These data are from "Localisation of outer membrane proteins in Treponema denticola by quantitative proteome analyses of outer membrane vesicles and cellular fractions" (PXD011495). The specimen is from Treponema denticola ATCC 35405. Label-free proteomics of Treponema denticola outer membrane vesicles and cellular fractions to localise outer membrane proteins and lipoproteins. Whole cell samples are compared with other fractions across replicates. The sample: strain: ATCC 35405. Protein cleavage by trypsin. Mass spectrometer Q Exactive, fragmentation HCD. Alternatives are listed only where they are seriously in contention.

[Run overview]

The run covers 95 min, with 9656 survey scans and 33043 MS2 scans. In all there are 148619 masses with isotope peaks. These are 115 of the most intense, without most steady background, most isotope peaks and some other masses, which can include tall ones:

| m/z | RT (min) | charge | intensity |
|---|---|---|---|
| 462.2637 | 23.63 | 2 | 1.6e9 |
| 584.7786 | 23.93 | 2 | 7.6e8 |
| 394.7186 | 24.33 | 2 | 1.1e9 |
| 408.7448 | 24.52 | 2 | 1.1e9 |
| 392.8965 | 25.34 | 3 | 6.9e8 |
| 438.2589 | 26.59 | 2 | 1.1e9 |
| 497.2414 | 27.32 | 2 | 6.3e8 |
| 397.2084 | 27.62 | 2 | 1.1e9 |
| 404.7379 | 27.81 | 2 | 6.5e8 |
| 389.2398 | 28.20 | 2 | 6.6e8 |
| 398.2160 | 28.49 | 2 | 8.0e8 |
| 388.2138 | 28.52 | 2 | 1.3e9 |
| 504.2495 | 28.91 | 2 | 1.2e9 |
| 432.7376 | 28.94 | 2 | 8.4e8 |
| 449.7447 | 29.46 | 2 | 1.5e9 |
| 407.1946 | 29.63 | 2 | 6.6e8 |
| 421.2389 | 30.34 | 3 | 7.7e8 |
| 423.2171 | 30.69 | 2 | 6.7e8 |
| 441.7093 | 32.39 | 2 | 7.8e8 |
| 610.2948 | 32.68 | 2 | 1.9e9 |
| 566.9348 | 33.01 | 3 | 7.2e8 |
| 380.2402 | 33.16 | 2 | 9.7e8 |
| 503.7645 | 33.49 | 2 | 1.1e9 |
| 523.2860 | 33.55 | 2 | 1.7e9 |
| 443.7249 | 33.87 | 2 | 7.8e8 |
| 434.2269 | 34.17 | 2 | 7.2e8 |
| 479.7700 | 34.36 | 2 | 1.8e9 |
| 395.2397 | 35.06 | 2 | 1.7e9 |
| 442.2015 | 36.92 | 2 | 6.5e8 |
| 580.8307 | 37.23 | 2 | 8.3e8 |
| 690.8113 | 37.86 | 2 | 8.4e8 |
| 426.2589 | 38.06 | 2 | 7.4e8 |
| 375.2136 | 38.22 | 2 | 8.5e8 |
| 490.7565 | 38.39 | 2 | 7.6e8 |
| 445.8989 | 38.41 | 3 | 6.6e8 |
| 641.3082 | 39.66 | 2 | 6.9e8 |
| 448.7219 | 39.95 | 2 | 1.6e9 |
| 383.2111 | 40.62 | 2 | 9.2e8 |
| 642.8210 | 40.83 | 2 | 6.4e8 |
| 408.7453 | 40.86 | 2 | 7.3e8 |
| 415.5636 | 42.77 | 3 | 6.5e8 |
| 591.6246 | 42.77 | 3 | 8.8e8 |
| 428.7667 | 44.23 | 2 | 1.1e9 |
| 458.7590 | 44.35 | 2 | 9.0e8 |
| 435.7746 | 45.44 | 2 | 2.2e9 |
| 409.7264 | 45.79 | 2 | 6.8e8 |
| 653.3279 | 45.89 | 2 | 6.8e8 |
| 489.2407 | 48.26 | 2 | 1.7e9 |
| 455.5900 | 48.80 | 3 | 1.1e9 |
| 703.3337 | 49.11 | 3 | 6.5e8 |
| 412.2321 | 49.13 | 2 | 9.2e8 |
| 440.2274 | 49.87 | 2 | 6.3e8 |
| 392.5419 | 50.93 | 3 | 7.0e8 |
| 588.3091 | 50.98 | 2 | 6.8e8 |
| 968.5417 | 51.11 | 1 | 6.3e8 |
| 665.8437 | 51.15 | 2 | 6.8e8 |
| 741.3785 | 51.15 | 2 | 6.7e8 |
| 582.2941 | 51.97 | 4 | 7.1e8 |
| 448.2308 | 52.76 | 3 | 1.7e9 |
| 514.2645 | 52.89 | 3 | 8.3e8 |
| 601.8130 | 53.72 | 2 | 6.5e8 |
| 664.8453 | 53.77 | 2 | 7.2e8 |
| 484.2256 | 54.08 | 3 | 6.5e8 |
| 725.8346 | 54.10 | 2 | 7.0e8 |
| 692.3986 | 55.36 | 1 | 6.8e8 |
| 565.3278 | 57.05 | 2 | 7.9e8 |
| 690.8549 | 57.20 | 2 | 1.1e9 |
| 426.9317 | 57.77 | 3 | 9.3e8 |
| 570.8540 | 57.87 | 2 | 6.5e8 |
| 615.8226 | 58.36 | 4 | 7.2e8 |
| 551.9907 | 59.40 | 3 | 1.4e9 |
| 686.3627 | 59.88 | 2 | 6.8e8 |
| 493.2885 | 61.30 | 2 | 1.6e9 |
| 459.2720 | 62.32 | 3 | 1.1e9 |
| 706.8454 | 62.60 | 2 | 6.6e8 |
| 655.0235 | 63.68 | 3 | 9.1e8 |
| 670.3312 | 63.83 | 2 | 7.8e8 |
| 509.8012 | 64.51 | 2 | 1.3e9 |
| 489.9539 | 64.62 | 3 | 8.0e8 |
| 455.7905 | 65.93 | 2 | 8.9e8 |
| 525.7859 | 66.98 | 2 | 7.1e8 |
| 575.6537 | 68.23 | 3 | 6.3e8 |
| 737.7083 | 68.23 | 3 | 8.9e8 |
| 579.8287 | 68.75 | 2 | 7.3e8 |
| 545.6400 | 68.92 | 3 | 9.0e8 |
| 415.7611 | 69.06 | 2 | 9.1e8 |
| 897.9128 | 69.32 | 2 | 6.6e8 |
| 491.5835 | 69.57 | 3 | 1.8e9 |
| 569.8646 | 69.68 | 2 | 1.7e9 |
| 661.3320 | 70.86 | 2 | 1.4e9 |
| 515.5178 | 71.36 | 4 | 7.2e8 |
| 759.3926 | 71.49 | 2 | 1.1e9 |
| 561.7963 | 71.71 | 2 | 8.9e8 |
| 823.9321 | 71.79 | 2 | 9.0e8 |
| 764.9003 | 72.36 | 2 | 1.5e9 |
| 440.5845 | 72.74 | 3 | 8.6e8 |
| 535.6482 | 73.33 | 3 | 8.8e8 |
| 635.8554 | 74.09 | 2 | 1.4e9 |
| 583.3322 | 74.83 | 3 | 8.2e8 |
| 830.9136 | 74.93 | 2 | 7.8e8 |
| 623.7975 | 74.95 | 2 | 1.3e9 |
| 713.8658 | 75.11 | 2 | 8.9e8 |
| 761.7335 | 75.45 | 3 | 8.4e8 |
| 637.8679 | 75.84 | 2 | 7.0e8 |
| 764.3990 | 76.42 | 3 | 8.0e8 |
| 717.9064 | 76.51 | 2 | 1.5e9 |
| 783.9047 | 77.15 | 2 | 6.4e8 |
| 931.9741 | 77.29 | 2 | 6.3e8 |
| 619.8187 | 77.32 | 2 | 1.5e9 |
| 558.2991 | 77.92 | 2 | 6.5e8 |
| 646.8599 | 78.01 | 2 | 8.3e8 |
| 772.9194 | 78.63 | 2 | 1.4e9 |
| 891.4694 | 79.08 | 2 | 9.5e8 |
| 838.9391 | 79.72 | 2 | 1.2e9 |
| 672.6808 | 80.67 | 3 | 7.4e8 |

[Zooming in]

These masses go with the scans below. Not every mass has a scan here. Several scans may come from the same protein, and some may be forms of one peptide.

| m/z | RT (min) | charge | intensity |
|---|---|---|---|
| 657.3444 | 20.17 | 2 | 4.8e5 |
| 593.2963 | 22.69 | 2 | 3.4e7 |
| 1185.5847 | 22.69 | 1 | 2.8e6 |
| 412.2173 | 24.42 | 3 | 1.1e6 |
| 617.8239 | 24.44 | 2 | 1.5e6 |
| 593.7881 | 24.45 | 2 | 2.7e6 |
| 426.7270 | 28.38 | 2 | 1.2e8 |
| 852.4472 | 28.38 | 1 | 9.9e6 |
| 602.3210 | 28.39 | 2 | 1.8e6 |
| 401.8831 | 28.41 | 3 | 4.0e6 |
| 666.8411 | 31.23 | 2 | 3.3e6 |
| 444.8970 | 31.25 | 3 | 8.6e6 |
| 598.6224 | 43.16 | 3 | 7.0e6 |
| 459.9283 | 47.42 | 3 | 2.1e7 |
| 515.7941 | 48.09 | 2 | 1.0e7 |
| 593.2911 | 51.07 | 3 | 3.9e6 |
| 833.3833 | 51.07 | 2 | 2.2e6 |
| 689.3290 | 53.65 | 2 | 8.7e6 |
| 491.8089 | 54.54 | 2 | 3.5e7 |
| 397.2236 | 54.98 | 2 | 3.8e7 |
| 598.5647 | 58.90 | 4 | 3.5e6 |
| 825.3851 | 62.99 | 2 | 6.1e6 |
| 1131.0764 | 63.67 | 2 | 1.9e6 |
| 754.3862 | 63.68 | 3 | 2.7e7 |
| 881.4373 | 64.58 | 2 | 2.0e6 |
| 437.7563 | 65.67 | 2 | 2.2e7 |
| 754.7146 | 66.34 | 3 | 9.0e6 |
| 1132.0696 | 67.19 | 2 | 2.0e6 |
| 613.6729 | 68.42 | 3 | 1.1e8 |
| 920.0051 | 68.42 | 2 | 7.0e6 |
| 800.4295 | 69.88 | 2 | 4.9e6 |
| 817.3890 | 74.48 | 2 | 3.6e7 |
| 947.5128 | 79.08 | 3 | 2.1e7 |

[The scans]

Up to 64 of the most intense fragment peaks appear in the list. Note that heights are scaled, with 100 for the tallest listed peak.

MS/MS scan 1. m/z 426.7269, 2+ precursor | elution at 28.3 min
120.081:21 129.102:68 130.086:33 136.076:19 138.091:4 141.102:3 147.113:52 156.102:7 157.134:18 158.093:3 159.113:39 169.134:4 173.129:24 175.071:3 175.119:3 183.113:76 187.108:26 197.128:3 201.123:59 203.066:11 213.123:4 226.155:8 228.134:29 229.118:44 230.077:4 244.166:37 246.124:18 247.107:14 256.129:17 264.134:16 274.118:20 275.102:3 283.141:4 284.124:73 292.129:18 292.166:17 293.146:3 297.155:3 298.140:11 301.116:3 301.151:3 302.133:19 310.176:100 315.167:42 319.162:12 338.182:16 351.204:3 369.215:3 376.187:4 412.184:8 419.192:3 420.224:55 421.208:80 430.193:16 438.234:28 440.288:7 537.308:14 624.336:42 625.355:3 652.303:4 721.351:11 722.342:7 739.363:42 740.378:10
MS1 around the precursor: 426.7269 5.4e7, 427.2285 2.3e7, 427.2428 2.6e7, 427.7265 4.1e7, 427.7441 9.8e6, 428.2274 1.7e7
Possible identities:
1. LDSVQYK, 99%
Source protein: Lipoprotein (TDE_1190, Q73NG3)
Identified fragments:
y1-H2O: 129.102
y1-NH3: 130.086
imm. Y: 136.076
y1: 147.113
int SV-CO: 159.113
int DS-CO: 175.071
int SV: 187.108
a2: 201.123
int DS: 203.066
int VQ: 228.134
b2: 229.118
int QY-CO: 264.134
int DSV-H2O: 284.124
int QY: 292.129
y2-H2O: 292.166
y2-NH3: 293.146
int SVQ-H2O: 297.155
b3-H2O: 298.140
int DSV: 302.133
y2: 310.176
int SVQ: 315.167
y3-H2O: 420.224
y3-NH3: 421.208
int DSVQ: 430.193
y3: 438.234
y4: 537.308
y5: 624.336
y6-H2O: 721.351
y6-NH3: 722.342
y6: 739.363

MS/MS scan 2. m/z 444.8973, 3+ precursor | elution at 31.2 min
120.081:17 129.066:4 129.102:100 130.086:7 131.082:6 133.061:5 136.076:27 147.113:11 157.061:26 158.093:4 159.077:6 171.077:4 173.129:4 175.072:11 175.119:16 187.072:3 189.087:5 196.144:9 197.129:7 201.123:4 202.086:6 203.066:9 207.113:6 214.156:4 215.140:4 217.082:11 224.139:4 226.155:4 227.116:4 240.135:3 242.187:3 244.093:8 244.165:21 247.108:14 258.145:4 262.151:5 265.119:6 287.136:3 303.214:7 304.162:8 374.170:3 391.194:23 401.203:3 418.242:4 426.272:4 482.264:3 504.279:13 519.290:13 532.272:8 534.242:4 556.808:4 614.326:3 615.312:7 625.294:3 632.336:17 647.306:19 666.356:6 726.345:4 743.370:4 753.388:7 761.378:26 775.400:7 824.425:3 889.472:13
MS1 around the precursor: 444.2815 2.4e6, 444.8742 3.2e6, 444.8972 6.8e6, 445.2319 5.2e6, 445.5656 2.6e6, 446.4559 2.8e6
Possible identities:
1. SDQLKEQLSRE, 99%
Source protein: Polymer-forming cytoskeletal protein (TDE_1707, Q73M04)
Identified fragments:
a2: 175.072
b2: 203.066
y2-NH3: 287.136
y2: 304.162
y3-NH3: 374.170
y3: 391.194
y4: 504.279
y9-H2O^2+: 556.808
y5-H2O: 614.326
y5-NH3: 615.312
y5: 632.336
y6-H2O: 743.370
y6: 761.378
y7: 889.472
Probable second peptide in the scan: EYTDASFTDRK, charge 3, m/z 444.87; its peaks: y1 147.113, y2 303.214, y3 418.242, y4 519.290, y5 666.356, y6 753.388, y7 824.425

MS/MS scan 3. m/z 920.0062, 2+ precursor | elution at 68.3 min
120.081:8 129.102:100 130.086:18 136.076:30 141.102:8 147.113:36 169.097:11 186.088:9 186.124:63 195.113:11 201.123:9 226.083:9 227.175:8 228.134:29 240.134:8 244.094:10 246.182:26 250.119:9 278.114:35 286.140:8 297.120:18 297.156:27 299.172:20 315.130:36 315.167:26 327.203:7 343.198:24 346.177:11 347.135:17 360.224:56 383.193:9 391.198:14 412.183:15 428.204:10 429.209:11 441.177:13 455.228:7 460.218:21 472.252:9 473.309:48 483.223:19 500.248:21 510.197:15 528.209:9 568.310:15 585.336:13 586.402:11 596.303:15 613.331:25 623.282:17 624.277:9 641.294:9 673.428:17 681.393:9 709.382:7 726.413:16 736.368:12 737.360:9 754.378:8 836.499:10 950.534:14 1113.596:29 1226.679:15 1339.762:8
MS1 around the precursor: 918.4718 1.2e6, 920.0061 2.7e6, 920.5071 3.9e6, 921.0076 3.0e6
Possible identities:
1. GKENALIYNYSIINVK, 99%
Source protein: Lipoprotein (TDE_1190, Q73NG3)
Identified fragments:
y1-H2O: 129.102
y1-NH3: 130.086
imm. Y: 136.076
y1: 147.113
b2-NH3: 169.097
int NA: 186.088
b2: 186.124
int SI: 201.123
int EN-H2O: 226.083
int LI: 227.175
int IN: 228.134
int EN: 244.094
y2: 246.182
int YN-CO: 250.119
int YN: 278.114
int ENA-H2O: 297.120
b3-H2O: 297.156
int NAL: 299.172
int ENA: 315.130
b3: 315.167
int INV: 327.203
y3-NH3: 343.198
y3: 360.224
int IYN: 391.198
b4-NH3: 412.183
b4: 429.209
int YNY: 441.177
a5: 472.252
y4: 473.309
b5-NH3: 483.223
b5: 500.248
int YNYS: 528.209
a6: 585.336
b6-NH3: 596.303
b6: 613.331
y6: 673.428
b7: 726.413
y8: 950.534
y9: 1113.596
y10: 1226.679
y11: 1339.762

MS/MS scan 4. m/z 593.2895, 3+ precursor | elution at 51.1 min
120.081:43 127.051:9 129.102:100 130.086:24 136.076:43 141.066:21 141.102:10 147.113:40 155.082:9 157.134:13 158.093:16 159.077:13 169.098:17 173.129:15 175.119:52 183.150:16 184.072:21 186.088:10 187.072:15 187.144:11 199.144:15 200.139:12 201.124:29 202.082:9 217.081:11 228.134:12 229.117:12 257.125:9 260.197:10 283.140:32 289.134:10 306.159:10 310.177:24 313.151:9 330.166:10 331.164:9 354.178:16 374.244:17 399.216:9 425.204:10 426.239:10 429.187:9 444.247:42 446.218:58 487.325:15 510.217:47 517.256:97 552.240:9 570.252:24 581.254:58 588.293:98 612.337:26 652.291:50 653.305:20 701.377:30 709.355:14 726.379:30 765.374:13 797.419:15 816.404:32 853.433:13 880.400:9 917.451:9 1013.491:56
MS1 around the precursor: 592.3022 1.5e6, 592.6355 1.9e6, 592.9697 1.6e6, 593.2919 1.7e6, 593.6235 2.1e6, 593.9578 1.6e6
Possible identities:
1. KSDLPANATDLAAGM[+15.9949]MR, 95%
2. KSDLPANATDLAAGMM[+15.9949]R, 5%
Source protein: Lipoprotein (TDE_1190, Q73NG3)
Identified fragments (first sequence):
y1-NH3: 158.093
y1: 175.119
int ANA: 257.125
int PAN: 283.140
y2-NH3: 289.134
y2: 306.159
b3-H2O: 313.151
int TDL: 330.166
b3: 331.164
int PANA: 354.178
b8^2+: 399.216
b4-H2O: 426.239
b4: 444.247
y4-CH4SO: 446.218
y4: 510.217
y5-CH4SO: 517.256
int PANATD: 570.252
y5: 581.254
y6-CH4SO: 588.293
b6: 612.337
y6: 652.291
y7-CH4SO: 701.377
b7-NH3: 709.355
b7: 726.379
y7: 765.374
b8: 797.419
y8-CH4SO: 816.404
y8: 880.400
y9-CH4SO: 917.451
b10: 1013.491

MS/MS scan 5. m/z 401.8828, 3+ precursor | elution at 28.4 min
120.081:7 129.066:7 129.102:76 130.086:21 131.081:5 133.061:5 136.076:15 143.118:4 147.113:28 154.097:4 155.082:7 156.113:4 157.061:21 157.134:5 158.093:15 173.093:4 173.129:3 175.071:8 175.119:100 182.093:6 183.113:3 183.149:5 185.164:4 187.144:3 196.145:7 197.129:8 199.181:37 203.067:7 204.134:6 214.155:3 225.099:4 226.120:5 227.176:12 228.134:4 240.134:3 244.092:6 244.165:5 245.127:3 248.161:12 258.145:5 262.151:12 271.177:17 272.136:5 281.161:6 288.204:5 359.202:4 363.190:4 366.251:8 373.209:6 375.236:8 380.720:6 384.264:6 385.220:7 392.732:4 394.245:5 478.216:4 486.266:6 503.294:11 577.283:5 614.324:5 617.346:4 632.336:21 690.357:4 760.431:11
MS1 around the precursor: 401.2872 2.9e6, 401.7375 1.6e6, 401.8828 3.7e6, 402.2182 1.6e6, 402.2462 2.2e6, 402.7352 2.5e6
Compared with scan 2, the neutral mass is about 129.04 Da lighter. Shared peaks include that scan's b2. Moved by the same mass: that scan's y2 to 175.119 (y1 here), y3 to 262.151 (y2 here), y4 to 375.236 (y3 here), y5 to 503.294 (y4 here), y6 to 632.336 (y5 here).
Possible identities:
1. SDQLKEQLSR, 99%
Source protein: Polymer-forming cytoskeletal protein (TDE_1707, Q73M04)
Identified fragments:
y1-NH3: 158.093
a2: 175.071
y1: 175.119
b2: 203.067
y2-NH3: 245.127
y2: 262.151
y3: 375.236
y6^2+: 380.720
y4-NH3: 486.266
y4: 503.294
y5-H2O: 614.324
y5: 632.336
y6: 760.431

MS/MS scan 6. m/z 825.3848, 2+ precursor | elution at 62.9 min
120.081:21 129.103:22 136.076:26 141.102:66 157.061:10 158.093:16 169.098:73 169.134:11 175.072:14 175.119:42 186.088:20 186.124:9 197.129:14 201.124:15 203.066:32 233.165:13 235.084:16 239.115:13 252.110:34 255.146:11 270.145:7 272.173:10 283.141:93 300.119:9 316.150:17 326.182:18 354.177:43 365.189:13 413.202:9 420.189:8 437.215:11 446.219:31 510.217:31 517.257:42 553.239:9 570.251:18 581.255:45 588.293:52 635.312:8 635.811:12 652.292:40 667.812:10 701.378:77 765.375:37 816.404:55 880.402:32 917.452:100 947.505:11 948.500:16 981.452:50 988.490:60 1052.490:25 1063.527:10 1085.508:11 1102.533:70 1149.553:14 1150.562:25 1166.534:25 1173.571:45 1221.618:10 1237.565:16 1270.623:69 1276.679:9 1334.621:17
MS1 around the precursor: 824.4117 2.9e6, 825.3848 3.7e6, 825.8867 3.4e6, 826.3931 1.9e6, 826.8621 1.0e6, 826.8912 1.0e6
Possible identities:
1. SDLPANATDLAAGMM[+15.9949]R, 50%
2. SDLPANATDLAAGM[+15.9949]MR, 50%
Source protein: Lipoprotein (TDE_1190, Q73NG3)
Identified fragments (first sequence):
y1-NH3: 158.093
a2: 175.072
y1: 175.119
b2: 203.066
int PAN: 283.141
b3: 316.150
int PANA: 354.177
b4: 413.202
y4-CH4SO: 446.219
y4: 510.217
y5-CH4SO: 517.257
int PANATD: 570.251
y5: 581.255
y6-CH4SO: 588.293
y13-CH4SO^2+: 635.811
y6: 652.292
y13^2+: 667.812
y7-CH4SO: 701.378
y7: 765.375
y8-CH4SO: 816.404
y8: 880.402
y9-CH4SO: 917.452
y9: 981.452
y10-CH4SO: 988.490
y10: 1052.490
y11-CH4SO: 1102.533
y11: 1166.534
y12-CH4SO: 1173.571
y12: 1237.565
y13-CH4SO: 1270.623
y13: 1334.621

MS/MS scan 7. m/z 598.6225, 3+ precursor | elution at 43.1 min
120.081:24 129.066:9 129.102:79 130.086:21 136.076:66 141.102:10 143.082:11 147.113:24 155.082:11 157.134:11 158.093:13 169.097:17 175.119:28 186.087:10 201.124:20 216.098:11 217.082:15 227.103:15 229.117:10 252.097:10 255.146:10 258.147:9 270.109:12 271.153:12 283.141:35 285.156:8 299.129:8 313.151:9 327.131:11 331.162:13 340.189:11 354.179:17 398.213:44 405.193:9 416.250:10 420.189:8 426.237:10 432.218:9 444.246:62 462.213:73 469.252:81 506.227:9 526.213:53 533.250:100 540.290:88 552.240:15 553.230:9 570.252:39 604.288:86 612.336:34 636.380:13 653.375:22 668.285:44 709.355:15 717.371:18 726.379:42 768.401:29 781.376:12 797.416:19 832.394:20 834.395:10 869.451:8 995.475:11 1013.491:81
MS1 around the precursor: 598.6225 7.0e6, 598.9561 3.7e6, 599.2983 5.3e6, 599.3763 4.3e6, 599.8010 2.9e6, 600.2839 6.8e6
Against scan 4, this peptide measures about 16.00 Da heavier. Shared peaks include scan 4's b3, b4, b6, b7, b8, b10 and y1. Shifted by that mass: that scan's y4 to 526.213, y6 to 668.285, y7 to 781.376.
Possible identities:
1. KSDLPANATDLAAGM[+15.9949]M[+15.9949]R, 99%
Source protein: Lipoprotein (TDE_1190, Q73NG3)
Identified fragments:
y1-NH3: 158.093
y1: 175.119
b5^2+: 271.153
int PAN: 283.141
y5^2+: 299.129
b3-H2O: 313.151
b3: 331.162
int PANA: 354.179
y3-CH4SO: 405.193
a4: 416.250
b4-H2O: 426.237
b4: 444.246
y4-CH4SO: 462.213
y4: 526.213
y5-CH4SO: 533.250
int PANATD: 570.252
y6-CH4SO: 604.288
b6: 612.336
y6: 668.285
b7-NH3: 709.355
y7-CH4SO: 717.371
b7: 726.379
y7: 781.376
b8: 797.416
y8-CH4SO: 832.394
b10-H2O: 995.475
b10: 1013.491

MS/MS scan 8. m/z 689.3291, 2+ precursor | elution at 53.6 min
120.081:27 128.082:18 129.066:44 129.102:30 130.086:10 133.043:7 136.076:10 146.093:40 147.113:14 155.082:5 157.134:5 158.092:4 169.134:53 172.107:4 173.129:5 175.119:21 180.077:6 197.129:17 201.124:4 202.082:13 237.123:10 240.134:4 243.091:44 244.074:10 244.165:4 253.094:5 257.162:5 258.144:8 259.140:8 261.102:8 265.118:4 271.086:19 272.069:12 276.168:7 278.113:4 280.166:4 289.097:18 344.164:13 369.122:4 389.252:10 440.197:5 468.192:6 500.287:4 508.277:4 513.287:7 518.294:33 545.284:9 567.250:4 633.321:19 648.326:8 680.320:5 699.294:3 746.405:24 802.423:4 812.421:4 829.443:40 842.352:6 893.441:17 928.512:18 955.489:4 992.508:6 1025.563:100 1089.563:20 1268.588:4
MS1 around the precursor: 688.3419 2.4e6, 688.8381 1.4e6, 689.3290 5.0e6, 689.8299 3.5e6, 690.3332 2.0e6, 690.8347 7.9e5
Possible identities:
1. QC[+57.0215]PVM[+15.9949]LDEITR, 99%
Source protein: Lipoprotein (TDE_1190, Q73NG3)
Identified fragments:
imm. C(cam): 133.043
y1-NH3: 158.092
y1: 175.119
y2-NH3: 259.140
a2: 261.102
b2-H2O: 271.086
b2-NH3: 272.069
y2: 276.168
b2: 289.097
int PVM[+15.9949]: 344.164
b3-NH3: 369.122
y3: 389.252
b4-NH3: 468.192
y4-H2O: 500.287
y9-CH4SO^2+: 513.287
y4: 518.294
y9^2+: 545.284
y5: 633.321
precursor-H2O^2+: 680.320
y6: 746.405
y7-CH4SO: 829.443
b7-H2O: 842.352
y7: 893.441
y8-CH4SO: 928.512
y8: 992.508
y9-CH4SO: 1025.563
y9: 1089.563

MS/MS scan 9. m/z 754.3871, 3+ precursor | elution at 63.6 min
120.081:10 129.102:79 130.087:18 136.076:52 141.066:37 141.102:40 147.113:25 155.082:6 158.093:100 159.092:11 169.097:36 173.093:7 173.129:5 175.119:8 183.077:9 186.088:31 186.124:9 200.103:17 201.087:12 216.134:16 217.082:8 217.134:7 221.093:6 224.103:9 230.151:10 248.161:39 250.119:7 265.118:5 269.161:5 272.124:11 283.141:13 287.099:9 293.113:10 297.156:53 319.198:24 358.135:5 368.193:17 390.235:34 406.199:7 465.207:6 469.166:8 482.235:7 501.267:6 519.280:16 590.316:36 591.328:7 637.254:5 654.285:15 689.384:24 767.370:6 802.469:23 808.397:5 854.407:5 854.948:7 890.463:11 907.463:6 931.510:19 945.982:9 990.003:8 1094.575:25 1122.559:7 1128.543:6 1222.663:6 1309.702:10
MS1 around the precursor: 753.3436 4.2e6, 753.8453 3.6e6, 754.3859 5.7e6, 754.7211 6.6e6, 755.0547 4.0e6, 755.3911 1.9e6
Possible identities:
1. NAPAQANGDLSKYELVAEAATK, 99%
Source protein: Lipoprotein (TDE_1190, Q73NG3)
Identified fragments:
y1-H2O: 129.102
y1-NH3: 130.087
imm. Y: 136.076
int AP-CO: 141.102
y1: 147.113
int AT-H2O: 155.082
a2: 158.093
int AP: 169.097
int AT: 173.093
int AE-H2O: 183.077
b2: 186.088
int AQ: 200.103
int AE: 201.087
int SK: 216.134
y2-H2O: 230.151
y2: 248.161
int YE-CO: 265.118
int AEA: 272.124
b3: 283.141
int NGD: 287.099
int YE: 293.113
int PAQ: 297.156
y3: 319.198
int ANGD: 358.135
int APAQ: 368.193
y4: 390.235
int YEL: 406.199
b5-NH3: 465.207
b5: 482.235
y5-H2O: 501.267
y5: 519.280
y6: 590.316
y7: 689.384
y8: 802.469
y16^2+: 854.948
y17^2+: 890.463
y9: 931.510
y18-NH3^2+: 945.982
y19^2+: 990.003
y10: 1094.575
y11: 1222.663
y12: 1309.702

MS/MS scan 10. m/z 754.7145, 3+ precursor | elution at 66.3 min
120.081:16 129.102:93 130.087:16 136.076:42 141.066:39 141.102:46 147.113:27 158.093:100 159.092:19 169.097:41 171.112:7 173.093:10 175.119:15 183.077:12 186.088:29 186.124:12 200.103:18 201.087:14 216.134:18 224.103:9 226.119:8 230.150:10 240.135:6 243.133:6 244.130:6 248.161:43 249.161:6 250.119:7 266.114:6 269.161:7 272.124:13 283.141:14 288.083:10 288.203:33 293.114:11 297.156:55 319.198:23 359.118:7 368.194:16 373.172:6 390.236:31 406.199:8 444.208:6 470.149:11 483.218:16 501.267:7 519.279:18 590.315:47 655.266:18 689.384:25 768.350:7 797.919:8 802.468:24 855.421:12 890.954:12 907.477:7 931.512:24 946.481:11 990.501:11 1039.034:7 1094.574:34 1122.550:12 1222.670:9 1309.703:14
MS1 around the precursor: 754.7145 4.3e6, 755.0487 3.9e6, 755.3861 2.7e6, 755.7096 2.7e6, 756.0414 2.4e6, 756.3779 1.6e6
Compared with scan 9, the neutral mass is about 0.98 Da heavier. Recurring here: that scan's y5, y6, y7, y8, y9, y10, y11 and y12. Shifted by that mass, divided by the ion's charge: that scan's y17^2+ to 890.954, y19^2+ to 990.501.
Possible identities:
1. NAPAQAN[+0.9840]GDLSKYELVAEAATK, 95%
Source protein: Lipoprotein (TDE_1190, Q73NG3)
Identified fragments:
y1-H2O: 129.102
y1-NH3: 130.087
imm. Y: 136.076
int AP-CO: 141.102
y1: 147.113
a2: 158.093
int AP: 169.097
int VA: 171.112
int AT: 173.093
int AE-H2O: 183.077
b2: 186.088
int AQ: 200.103
int AE: 201.087
int SK: 216.134
int AAT-H2O: 226.119
y2-H2O: 230.150
int APA: 240.135
int EL: 243.133
int AAT: 244.130
y2: 248.161
b3-NH3: 266.114
int AEA: 272.124
b3: 283.141
int N[+0.9840]GD: 288.083
int YE: 293.114
int PAQ: 297.156
y3: 319.198
int AN[+0.9840]GD: 359.118
int APAQ: 368.194
int GDLS: 373.172
y4: 390.236
int YEL: 406.199
int PAQAN[+0.9840]: 483.218
y5-H2O: 501.267
y5: 519.279
y6: 590.315
y7: 689.384
y15^2+: 797.919
y8: 802.468
y17^2+: 890.954
y9: 931.512
y19^2+: 990.501
y20^2+: 1039.034
y10: 1094.574
y11: 1222.670
y12: 1309.703

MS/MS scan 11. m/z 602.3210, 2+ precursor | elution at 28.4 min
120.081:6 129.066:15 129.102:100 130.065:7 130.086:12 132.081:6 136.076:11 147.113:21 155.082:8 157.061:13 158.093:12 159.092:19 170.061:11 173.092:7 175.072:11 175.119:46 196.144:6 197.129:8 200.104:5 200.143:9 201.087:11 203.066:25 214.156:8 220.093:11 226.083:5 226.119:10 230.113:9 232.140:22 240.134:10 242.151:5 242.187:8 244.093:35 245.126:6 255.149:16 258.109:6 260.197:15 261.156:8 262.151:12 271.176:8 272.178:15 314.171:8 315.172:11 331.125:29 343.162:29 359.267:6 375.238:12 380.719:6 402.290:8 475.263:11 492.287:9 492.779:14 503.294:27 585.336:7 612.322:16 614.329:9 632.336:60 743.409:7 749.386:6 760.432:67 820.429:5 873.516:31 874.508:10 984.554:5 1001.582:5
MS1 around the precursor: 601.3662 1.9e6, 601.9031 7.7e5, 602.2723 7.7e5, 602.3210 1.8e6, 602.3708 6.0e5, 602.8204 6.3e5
The same neutral mass as scan 5, in a different charge state and at about the same time. Recurring here: that scan's b2, y1, y2, y3, y4, y5, y6 and y6^2+.
Possible identities:
1. SDQLKEQLSR, 99%
Source protein: Polymer-forming cytoskeletal protein (TDE_1707, Q73M04)
Identified fragments:
y1-NH3: 158.093
a2: 175.072
y1: 175.119
b2: 203.066
int QL-CO: 214.156
int EQ-CO: 230.113
int QL: 242.151
int LK: 242.187
int DQ: 244.093
y2-NH3: 245.126
int EQ: 258.109
y2: 262.151
b3: 331.125
y3: 375.238
y6^2+: 380.719
y8-H2O^2+: 492.287
y8-NH3^2+: 492.779
y4: 503.294
y5-H2O: 614.329
y5: 632.336
y6-NH3: 743.409
y6: 760.432
y7: 873.516
y8-NH3: 984.554
y8: 1001.582

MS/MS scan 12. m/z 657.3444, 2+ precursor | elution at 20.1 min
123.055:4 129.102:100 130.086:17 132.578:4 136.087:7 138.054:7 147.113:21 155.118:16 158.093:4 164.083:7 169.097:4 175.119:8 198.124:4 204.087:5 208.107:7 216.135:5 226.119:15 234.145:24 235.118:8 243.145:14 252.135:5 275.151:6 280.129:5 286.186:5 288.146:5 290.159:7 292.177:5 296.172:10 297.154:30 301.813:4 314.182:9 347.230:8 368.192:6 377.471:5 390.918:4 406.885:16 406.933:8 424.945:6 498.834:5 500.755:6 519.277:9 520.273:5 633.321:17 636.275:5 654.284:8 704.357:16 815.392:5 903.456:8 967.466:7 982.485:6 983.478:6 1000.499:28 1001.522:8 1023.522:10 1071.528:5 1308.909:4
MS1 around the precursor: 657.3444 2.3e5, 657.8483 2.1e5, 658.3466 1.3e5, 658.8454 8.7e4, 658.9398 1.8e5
Possible identities:
1. KNAPAQANGDLSK, 99%
Source protein: Lipoprotein (TDE_1190, Q73NG3)
Identified fragments:
y1-H2O: 129.102
y1-NH3: 130.086
y1: 147.113
int AP: 169.097
y2-H2O: 216.135
b2-NH3: 226.119
y2: 234.145
b2: 243.145
a3: 286.186
b3-H2O: 296.172
b3-NH3: 297.154
b3: 314.182
y3: 347.230
int APAQ: 368.192
y10^2+: 500.755
y5: 519.277
y6: 633.321
y7: 704.357
y8-NH3: 815.392
y9: 903.456
b10: 967.466
y10-H2O: 982.485
y10-NH3: 983.478
y10: 1000.499

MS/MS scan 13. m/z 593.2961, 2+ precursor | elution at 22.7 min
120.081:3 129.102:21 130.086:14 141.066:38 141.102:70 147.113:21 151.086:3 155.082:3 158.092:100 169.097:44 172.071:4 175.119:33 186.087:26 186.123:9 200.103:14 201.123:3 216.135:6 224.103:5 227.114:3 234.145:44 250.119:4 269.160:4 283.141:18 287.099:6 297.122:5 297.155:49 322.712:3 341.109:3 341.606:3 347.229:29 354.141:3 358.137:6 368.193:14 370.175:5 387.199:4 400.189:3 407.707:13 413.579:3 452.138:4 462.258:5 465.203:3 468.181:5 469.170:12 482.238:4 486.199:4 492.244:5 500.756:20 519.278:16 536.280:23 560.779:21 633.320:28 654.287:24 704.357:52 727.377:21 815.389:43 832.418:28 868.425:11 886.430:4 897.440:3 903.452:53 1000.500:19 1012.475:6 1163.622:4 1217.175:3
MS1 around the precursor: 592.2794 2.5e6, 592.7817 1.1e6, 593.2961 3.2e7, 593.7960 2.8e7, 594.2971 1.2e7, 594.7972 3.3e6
Compared with scan 12, the neutral mass is about 128.10 Da lighter. Recurring here: that scan's y2, y3, y5, y6, y7, y9, y10 and y10^2+. Shifted by that mass: scan 12's b3 to 186.087 (b2 here).
Possible identities:
1. NAPAQANGDLSK, 99%
Source protein: Lipoprotein (TDE_1190, Q73NG3)
Identified fragments:
y1-H2O: 129.102
y1-NH3: 130.086
int AP-CO: 141.102
y1: 147.113
a2: 158.092
int AP: 169.097
int NG: 172.071
b2: 186.087
int AQ: 200.103
int LS: 201.123
y2-H2O: 216.135
y2: 234.145
b3: 283.141
int NGD: 287.099
int PAQ: 297.155
y3: 347.229
int ANGD: 358.137
int APAQ: 368.193
y8-H2O^2+: 407.707
y4: 462.258
b5: 482.238
y10-NH3^2+: 492.244
y10^2+: 500.756
y5: 519.278
y11^2+: 536.280
y6: 633.320
y7: 704.357
y8-NH3: 815.389
y8: 832.418
y9-NH3: 886.430
y9: 903.452
y10: 1000.500

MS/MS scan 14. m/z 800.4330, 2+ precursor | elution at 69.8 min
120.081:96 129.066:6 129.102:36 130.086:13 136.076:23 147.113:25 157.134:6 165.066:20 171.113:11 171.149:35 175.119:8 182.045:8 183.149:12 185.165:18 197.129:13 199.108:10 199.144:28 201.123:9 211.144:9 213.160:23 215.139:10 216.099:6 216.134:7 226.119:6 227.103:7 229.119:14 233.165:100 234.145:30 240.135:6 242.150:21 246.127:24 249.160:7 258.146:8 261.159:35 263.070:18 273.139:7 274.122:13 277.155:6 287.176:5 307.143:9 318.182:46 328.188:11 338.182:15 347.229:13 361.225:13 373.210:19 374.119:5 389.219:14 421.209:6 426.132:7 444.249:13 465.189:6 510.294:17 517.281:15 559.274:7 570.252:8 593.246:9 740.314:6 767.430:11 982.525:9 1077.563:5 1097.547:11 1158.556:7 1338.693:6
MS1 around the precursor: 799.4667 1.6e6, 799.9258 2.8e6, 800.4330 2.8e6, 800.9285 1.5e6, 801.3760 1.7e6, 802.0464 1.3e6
Possible identities:
1. FIGAIDSQGSLYISK at M+1, 90%
Source protein: Polymer-forming cytoskeletal protein (TDE_1707, Q73M04)
Identified fragments:
imm. F: 120.081
int GA: 129.066
y1-H2O: 129.102
y1-NH3: 130.086
imm. Y: 136.076
y1: 147.113
int IG: 171.113
int SL: 201.123
int SQ: 216.099
y2-H2O: 216.134
int ID: 229.119
a2: 233.165
y2: 234.145
int GSL-H2O: 240.135
int IGA: 242.150
int LY-CO: 249.160
int GSL: 258.146
b2: 261.159
int LY: 277.155
b3: 318.182
y3: 347.229
a4: 361.225
b4: 389.219
int GSLY: 421.209
y4: 510.294
y7: 767.430
y9: 982.525
y10: 1097.547
y13: 1338.693

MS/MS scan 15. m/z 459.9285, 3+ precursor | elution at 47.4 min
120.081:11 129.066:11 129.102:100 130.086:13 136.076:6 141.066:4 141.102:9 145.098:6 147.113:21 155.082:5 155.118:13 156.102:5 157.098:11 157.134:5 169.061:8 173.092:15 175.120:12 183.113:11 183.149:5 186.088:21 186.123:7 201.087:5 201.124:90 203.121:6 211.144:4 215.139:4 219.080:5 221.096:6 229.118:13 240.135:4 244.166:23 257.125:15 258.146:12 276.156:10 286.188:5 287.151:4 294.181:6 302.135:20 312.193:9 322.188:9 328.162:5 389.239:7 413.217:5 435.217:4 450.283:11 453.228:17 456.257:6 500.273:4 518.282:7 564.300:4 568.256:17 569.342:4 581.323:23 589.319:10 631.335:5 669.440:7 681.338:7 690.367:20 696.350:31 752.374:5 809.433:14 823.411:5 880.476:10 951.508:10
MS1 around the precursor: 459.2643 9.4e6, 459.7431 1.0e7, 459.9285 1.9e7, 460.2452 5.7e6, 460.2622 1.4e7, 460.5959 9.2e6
Possible identities:
1. LKGQAALDMFRK, 99%
Source protein: Lipoprotein (TDE_1190, Q73NG3)
Identified fragments:
imm. F: 120.081
y1-H2O: 129.102
y1-NH3: 130.086
b3-H2O^2+: 141.102
y1: 147.113
int GQA: 257.125
y2-NH3: 286.188
int GQAA: 328.162
int MFR: 435.217
y3: 450.283
y4-NH3: 564.300
b6: 569.342
y4: 581.323
y5: 696.350
y6: 809.433
y7: 880.476
y8: 951.508

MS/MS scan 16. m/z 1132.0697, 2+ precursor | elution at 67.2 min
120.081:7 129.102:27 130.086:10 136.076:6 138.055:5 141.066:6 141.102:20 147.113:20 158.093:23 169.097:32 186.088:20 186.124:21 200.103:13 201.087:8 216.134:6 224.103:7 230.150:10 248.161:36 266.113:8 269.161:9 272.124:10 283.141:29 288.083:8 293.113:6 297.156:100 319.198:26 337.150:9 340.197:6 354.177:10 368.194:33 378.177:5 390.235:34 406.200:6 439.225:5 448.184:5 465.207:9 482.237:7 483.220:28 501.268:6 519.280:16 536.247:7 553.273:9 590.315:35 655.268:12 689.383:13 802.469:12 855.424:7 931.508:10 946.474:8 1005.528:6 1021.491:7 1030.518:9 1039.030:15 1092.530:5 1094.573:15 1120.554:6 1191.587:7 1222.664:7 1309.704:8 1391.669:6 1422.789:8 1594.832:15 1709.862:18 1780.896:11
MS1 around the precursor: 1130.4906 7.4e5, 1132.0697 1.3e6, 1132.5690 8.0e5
Possible identities:
1. NAPAQAN[+0.9840]GDLSKYELVAEAATK at M+1, 90%
Source protein: Lipoprotein (TDE_1190, Q73NG3)
Identified fragments:
y1-H2O: 129.102
y1-NH3: 130.086
imm. Y: 136.076
int AP-CO: 141.102
y1: 147.113
a2: 158.093
int AP: 169.097
b2: 186.088
int AQ: 200.103
int AE: 201.087
int SK: 216.134
y2-H2O: 230.150
y2: 248.161
b3-NH3: 266.113
int AEA: 272.124
b3: 283.141
int N[+0.9840]GD: 288.083
int YE: 293.113
int PAQ: 297.156
y3: 319.198
b4-NH3: 337.150
b4: 354.177
int APAQ: 368.194
y4: 390.235
int YEL: 406.200
b5-NH3: 465.207
b5: 482.237
int PAQAN[+0.9840]: 483.220
y5-H2O: 501.268
y5: 519.280
b6-NH3: 536.247
b6: 553.273
y6: 590.315
y7: 689.383
y8: 802.469
y9: 931.508
y18-NH3^2+: 946.474
y20-NH3^2+: 1030.518
y20^2+: 1039.030
y10: 1094.573
y11: 1222.664
y12: 1309.704
y13: 1422.789
y15: 1594.832
y16: 1709.862
y17: 1780.896

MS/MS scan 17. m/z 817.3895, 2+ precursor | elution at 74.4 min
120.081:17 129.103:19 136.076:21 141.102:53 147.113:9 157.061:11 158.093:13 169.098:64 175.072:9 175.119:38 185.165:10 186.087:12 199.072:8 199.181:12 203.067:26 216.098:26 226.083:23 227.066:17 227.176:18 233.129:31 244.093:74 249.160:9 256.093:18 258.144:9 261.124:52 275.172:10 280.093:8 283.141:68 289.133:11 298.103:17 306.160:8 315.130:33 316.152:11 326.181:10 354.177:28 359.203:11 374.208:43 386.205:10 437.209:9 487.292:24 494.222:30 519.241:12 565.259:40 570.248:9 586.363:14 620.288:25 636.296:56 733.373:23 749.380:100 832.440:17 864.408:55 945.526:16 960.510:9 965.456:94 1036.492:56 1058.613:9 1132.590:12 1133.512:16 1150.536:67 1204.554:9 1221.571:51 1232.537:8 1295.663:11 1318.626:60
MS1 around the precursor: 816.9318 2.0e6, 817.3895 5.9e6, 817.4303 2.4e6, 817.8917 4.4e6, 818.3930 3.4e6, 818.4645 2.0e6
Possible identities:
1. SDLPANATDLAAGMMR, 99%
Source protein: Lipoprotein (TDE_1190, Q73NG3)
Identified fragments:
int PA-CO: 141.102
y1-NH3: 158.093
int PA: 169.098
a2: 175.072
y1: 175.119
int AN: 186.087
b2: 203.067
int PAN: 283.141
y2-NH3: 289.133
y2: 306.160
b3: 316.152
int PANA: 354.177
y4: 494.222
y5: 565.259
int PANATD: 570.248
y6: 636.296
y7: 749.380
y8: 864.408
y9: 965.456
y10: 1036.492
y11-NH3: 1133.512
y11: 1150.536
y12-NH3: 1204.554
y12: 1221.571
y13: 1318.626

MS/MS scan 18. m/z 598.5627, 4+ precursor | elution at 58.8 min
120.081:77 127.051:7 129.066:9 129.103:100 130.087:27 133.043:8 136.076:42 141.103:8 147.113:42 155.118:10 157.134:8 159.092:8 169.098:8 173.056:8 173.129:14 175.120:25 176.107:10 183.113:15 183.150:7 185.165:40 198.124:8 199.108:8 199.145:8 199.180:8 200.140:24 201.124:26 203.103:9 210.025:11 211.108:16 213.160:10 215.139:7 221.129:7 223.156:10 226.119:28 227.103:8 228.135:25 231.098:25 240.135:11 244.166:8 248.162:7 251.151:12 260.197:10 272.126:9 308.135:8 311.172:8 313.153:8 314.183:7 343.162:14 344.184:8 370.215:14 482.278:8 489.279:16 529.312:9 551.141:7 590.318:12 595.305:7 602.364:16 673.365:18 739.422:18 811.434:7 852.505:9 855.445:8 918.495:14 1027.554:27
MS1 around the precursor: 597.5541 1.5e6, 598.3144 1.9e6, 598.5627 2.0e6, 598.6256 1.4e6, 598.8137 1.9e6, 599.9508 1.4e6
Possible identities:
1. KNAPAQAN[+0.9840]GDLSKYELVAEAATK at M+1, 60%
Source protein: Lipoprotein (TDE_1190, Q73NG3), if the peptide is right
Identified fragments:
y1-H2O: 129.103
y1-NH3: 130.087
imm. Y: 136.076
y1: 147.113
b2-NH3: 226.119
y2: 248.162
b3: 314.183
b5: 482.278
y6: 590.318
y16^2+: 855.445

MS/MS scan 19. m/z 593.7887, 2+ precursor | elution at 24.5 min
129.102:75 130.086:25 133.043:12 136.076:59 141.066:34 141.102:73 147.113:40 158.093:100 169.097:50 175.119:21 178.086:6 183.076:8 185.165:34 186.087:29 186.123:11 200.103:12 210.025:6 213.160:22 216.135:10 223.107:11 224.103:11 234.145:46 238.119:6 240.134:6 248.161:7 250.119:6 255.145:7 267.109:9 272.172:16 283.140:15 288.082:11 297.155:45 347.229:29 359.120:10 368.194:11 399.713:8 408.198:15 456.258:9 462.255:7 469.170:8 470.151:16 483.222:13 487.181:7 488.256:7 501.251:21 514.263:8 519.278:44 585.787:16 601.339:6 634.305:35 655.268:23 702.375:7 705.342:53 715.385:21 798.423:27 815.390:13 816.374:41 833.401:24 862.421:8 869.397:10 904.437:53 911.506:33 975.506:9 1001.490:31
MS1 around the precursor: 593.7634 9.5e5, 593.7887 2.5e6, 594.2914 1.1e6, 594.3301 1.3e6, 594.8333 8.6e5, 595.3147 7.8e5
Against scan 13, this peptide measures about 0.99 Da heavier. Shared peaks include scan 13's b2, b3, y1, y2, y3, y4 and y5. Shifted by that mass: that scan's y6 to 634.305, y7 to 705.342, y8 to 833.401, y9 to 904.437, y10 to 1001.490.
Possible identities:
1. NAPAQAN[+0.9840]GDLSK, 99%
Source protein: Lipoprotein (TDE_1190, Q73NG3)
Identified fragments:
y1-H2O: 129.102
y1-NH3: 130.086
int AP-CO: 141.102
y1: 147.113
a2: 158.093
int AP: 169.097
b2: 186.087
int AQ: 200.103
y2-H2O: 216.135
y2: 234.145
int APA: 240.134
a3: 255.145
b3: 283.140
int N[+0.9840]GD: 288.082
int PAQ: 297.155
y3: 347.229
int AN[+0.9840]GD: 359.120
int APAQ: 368.194
y8-H2O^2+: 408.198
y4: 462.255
int PAQAN[+0.9840]: 483.222
y10^2+: 501.251
y5: 519.278
y6: 634.305
y7: 705.342
y8-H2O: 815.390
y8-NH3: 816.374
y8: 833.401
y9: 904.437
y10: 1001.490

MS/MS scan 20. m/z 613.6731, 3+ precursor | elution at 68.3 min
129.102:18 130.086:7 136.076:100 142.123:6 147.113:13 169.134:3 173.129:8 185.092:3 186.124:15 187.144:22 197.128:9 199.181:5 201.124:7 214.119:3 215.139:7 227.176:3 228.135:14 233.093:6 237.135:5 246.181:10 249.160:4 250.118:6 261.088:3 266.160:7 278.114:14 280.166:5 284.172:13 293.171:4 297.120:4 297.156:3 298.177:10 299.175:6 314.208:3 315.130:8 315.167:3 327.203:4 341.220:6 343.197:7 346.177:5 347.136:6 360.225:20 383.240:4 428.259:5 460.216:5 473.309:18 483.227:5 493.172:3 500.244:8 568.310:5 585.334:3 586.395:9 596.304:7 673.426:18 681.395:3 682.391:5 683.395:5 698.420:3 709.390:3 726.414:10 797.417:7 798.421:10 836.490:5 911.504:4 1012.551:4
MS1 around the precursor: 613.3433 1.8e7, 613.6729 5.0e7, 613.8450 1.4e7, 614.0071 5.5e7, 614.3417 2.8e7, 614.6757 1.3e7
The same neutral mass as scan 3, at another charge and at about the same time. Shared peaks include scan 3's b3, b5, b7, y1, y2, y3, y4 and y6.
Possible identities:
1. GKENALIYNYSIINVK, 99%
Source protein: Lipoprotein (TDE_1190, Q73NG3)
Identified fragments:
y1-H2O: 129.102
y1-NH3: 130.086
imm. Y: 136.076
y1: 147.113
int SI-CO: 173.129
b2: 186.124
int LI-CO: 199.181
int SI: 201.124
int NV: 214.119
int LI: 227.176
int IN: 228.135
y2: 246.181
int YN-CO: 250.118
int YN: 278.114
int ENA-H2O: 297.120
b3-H2O: 297.156
int SII: 314.208
int ENA: 315.130
b3: 315.167
int INV: 327.203
int IIN: 341.220
y3-NH3: 343.197
y3: 360.225
y4: 473.309
b5: 500.244
y5: 586.395
b6-NH3: 596.304
y6: 673.426
a7: 698.420
b7-NH3: 709.390
b7: 726.414
b14^2+: 797.417
y7: 836.490

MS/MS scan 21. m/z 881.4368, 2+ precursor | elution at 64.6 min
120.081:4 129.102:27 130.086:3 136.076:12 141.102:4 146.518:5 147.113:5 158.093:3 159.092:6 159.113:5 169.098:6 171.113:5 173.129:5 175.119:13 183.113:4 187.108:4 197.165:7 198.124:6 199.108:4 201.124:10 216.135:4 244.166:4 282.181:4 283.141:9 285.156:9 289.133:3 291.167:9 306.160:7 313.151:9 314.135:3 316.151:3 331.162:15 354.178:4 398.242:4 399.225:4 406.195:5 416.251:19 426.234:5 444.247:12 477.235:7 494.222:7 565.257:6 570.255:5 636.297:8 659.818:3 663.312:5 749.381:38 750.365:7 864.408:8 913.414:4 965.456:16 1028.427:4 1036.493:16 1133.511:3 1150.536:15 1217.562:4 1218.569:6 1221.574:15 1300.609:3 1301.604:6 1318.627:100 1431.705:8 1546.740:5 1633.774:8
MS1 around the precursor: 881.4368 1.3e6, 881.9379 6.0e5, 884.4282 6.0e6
Relative to scan 4, this peptide measures about 15.99 Da lighter. Shared peaks include scan 4's b3, b4, y1 and y2. Shifted by that mass: that scan's y4 to 494.222, y5 to 565.257, y6 to 636.297, y7 to 749.381, y8 to 864.408.
Possible identities:
1. KSDLPANATDLAAGMMR, 99%
Source protein: Lipoprotein (TDE_1190, Q73NG3)
Identified fragments:
int PA-CO: 141.102
y1-NH3: 158.093
int PA: 169.098
y1: 175.119
b2-H2O: 198.124
b2-NH3: 199.108
b2: 216.135
int LPA: 282.181
int PAN: 283.141
y2-NH3: 289.133
y2: 306.160
b3-H2O: 313.151
b3-NH3: 314.135
int SDL: 316.151
b3: 331.162
int PANA: 354.178
a4: 416.251
b4-H2O: 426.234
b4: 444.247
y4: 494.222
y5: 565.257
int PANATD: 570.255
y6: 636.297
y13^2+: 659.818
y7: 749.381
y8: 864.408
y9: 965.456
y10: 1036.493
y11-NH3: 1133.511
y11: 1150.536
y12: 1221.574
y13-H2O: 1300.609
y13-NH3: 1301.604
y13: 1318.627
y14: 1431.705
y15: 1546.740
y16: 1633.774

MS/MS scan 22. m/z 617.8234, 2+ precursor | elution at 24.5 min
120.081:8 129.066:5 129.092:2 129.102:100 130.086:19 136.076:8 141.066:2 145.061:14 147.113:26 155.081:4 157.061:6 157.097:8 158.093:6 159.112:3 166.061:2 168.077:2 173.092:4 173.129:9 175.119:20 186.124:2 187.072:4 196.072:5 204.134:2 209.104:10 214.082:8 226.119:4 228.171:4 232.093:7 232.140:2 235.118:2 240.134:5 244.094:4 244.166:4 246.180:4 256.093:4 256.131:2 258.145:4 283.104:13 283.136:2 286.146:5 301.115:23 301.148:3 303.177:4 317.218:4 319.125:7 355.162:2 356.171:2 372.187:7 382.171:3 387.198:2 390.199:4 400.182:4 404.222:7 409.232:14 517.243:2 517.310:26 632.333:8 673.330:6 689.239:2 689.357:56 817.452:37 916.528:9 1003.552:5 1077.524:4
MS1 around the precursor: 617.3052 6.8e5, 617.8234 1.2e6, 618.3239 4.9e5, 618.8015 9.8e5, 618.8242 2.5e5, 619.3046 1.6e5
Possible identities:
1. SGSSVKGDITAGR, 99%
Source protein: Polymer-forming cytoskeletal protein (TDE_1707, Q73M04)
Identified fragments:
int AG: 129.066
b2: 145.061
int TA-H2O: 155.081
y1-NH3: 158.093
int TA: 173.092
y1: 175.119
int KG: 186.124
b3-H2O: 214.082
int VK: 228.171
b3: 232.093
y2: 232.140
b4-H2O: 301.115
int KGD: 301.148
y3: 303.177
b4: 319.125
y4-NH3: 387.198
b5-H2O: 400.182
y4: 404.222
y8^2+: 409.232
y5: 517.310
y6: 632.333
y7: 689.357
y8: 817.452
y9: 916.528
y10: 1003.552

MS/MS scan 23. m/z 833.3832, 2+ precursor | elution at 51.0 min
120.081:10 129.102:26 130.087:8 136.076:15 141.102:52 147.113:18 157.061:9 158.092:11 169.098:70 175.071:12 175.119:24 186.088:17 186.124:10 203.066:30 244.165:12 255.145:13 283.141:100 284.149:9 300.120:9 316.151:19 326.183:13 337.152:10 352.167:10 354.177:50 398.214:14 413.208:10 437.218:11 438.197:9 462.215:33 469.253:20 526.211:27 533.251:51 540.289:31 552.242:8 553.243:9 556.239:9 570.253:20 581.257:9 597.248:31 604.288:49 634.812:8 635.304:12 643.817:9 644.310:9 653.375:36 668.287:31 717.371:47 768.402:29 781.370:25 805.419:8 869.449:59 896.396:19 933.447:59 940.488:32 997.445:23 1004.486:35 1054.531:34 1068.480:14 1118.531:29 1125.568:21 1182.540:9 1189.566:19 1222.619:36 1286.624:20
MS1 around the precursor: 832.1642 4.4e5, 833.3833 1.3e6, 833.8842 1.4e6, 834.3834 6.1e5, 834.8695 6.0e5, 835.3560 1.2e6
Against scan 17, the neutral mass is about 31.99 Da heavier. Recurring here: scan 17's b2, b3 and y1. Moved by the same mass: scan 17's y4 to 526.211, y5 to 597.248, y6 to 668.287, y7 to 781.370, y8 to 896.396.
Possible identities:
1. SDLPANATDLAAGM[+15.9949]M[+15.9949]R, 99%
Source protein: Lipoprotein (TDE_1190, Q73NG3)
Identified fragments:
y1-NH3: 158.092
a2: 175.071
y1: 175.119
b2: 203.066
b3: 316.151
b4: 413.208
y4-CH4SO: 462.215
y4: 526.211
y5-CH4SO: 533.251
b6-NH3: 581.257
y5: 597.248
y6-CH4SO: 604.288
y6: 668.287
y7-CH4SO: 717.371
y7: 781.370
y8: 896.396
y9-CH4SO: 933.447
y9: 997.445
y10-CH4SO: 1004.486
y10: 1068.480
y11-CH4SO: 1118.531
y12-CH4SO: 1189.566
y13-CH4SO: 1286.624

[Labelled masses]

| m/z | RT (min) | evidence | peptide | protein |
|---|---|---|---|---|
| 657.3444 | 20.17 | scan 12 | KNAPAQANGDLSK | Lipoprotein (Q73NG3) |
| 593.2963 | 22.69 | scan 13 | NAPAQANGDLSK | Lipoprotein (Q73NG3) |
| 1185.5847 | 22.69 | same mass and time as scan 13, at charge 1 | NAPAQANGDLSK | Lipoprotein (Q73NG3) |
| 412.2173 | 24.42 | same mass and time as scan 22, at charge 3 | SGSSVKGDITAGR | Polymer-forming cytoskeletal protein (Q73M04) |
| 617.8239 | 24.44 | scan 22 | SGSSVKGDITAGR | Polymer-forming cytoskeletal protein (Q73M04) |
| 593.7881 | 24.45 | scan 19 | NAPAQAN[+0.9840]GDLSK | Lipoprotein (Q73NG3) |
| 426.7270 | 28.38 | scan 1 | LDSVQYK | Lipoprotein (Q73NG3) |
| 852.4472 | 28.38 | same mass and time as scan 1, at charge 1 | LDSVQYK | Lipoprotein (Q73NG3) |
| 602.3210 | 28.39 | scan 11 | SDQLKEQLSR | Polymer-forming cytoskeletal protein (Q73M04) |
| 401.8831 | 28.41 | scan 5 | SDQLKEQLSR | Polymer-forming cytoskeletal protein (Q73M04) |
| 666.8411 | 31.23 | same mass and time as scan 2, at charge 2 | SDQLKEQLSRE | Polymer-forming cytoskeletal protein (Q73M04) |
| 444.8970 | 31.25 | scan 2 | SDQLKEQLSRE | Polymer-forming cytoskeletal protein (Q73M04) |
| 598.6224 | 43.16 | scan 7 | KSDLPANATDLAAGM[+15.9949]M[+15.9949]R | Lipoprotein (Q73NG3) |
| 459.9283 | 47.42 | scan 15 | LKGQAALDMFRK | Lipoprotein (Q73NG3) |
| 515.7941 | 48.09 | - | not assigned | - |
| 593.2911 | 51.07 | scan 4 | KSDLPANATDLAAGM[+15.9949]MR (site uncertain) | Lipoprotein (Q73NG3) |
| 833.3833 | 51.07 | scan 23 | SDLPANATDLAAGM[+15.9949]M[+15.9949]R | Lipoprotein (Q73NG3) |
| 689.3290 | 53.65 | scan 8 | QC[+57.0215]PVM[+15.9949]LDEITR | Lipoprotein (Q73NG3) |
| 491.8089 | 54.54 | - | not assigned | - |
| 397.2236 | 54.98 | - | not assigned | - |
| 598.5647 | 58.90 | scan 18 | KNAPAQAN[+0.9840]GDLSKYELVAEAATK at M+1 (uncertain) | Lipoprotein (Q73NG3), if the peptide is right |
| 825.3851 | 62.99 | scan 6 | SDLPANATDLAAGMM[+15.9949]R (site uncertain) | Lipoprotein (Q73NG3) |
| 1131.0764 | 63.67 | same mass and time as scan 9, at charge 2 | NAPAQANGDLSKYELVAEAATK | Lipoprotein (Q73NG3) |
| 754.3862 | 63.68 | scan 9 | NAPAQANGDLSKYELVAEAATK | Lipoprotein (Q73NG3) |
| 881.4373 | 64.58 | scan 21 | KSDLPANATDLAAGMMR | Lipoprotein (Q73NG3) |
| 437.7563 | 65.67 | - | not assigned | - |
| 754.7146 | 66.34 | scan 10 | NAPAQAN[+0.9840]GDLSKYELVAEAATK | Lipoprotein (Q73NG3) |
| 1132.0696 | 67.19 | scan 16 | NAPAQAN[+0.9840]GDLSKYELVAEAATK at M+1 | Lipoprotein (Q73NG3) |
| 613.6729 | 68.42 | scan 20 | GKENALIYNYSIINVK | Lipoprotein (Q73NG3) |
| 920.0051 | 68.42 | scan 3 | GKENALIYNYSIINVK | Lipoprotein (Q73NG3) |
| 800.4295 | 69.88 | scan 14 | FIGAIDSQGSLYISK at M+1 | Polymer-forming cytoskeletal protein (Q73M04) |
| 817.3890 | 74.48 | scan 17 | SDLPANATDLAAGMMR | Lipoprotein (Q73NG3) |
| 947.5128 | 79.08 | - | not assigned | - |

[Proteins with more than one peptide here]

- Scans 1, 3, 4, 6, 7, 8, 9, 10, 12, 13, 15, 16, 17, 19, 20, 21 and 23: 9 peptides of Lipoprotein (TDE_1190, Q73NG3). These scans cover residues 28-101 and 108-119 of its 146 residues. Scan 18 may belong here too.
- Scans 2, 5, 11, 14 and 22: 4 peptides of Polymer-forming cytoskeletal protein (TDE_1707, Q73M04). These scans cover residues 37-51, 85-97 and 128-138 of its 138 residues.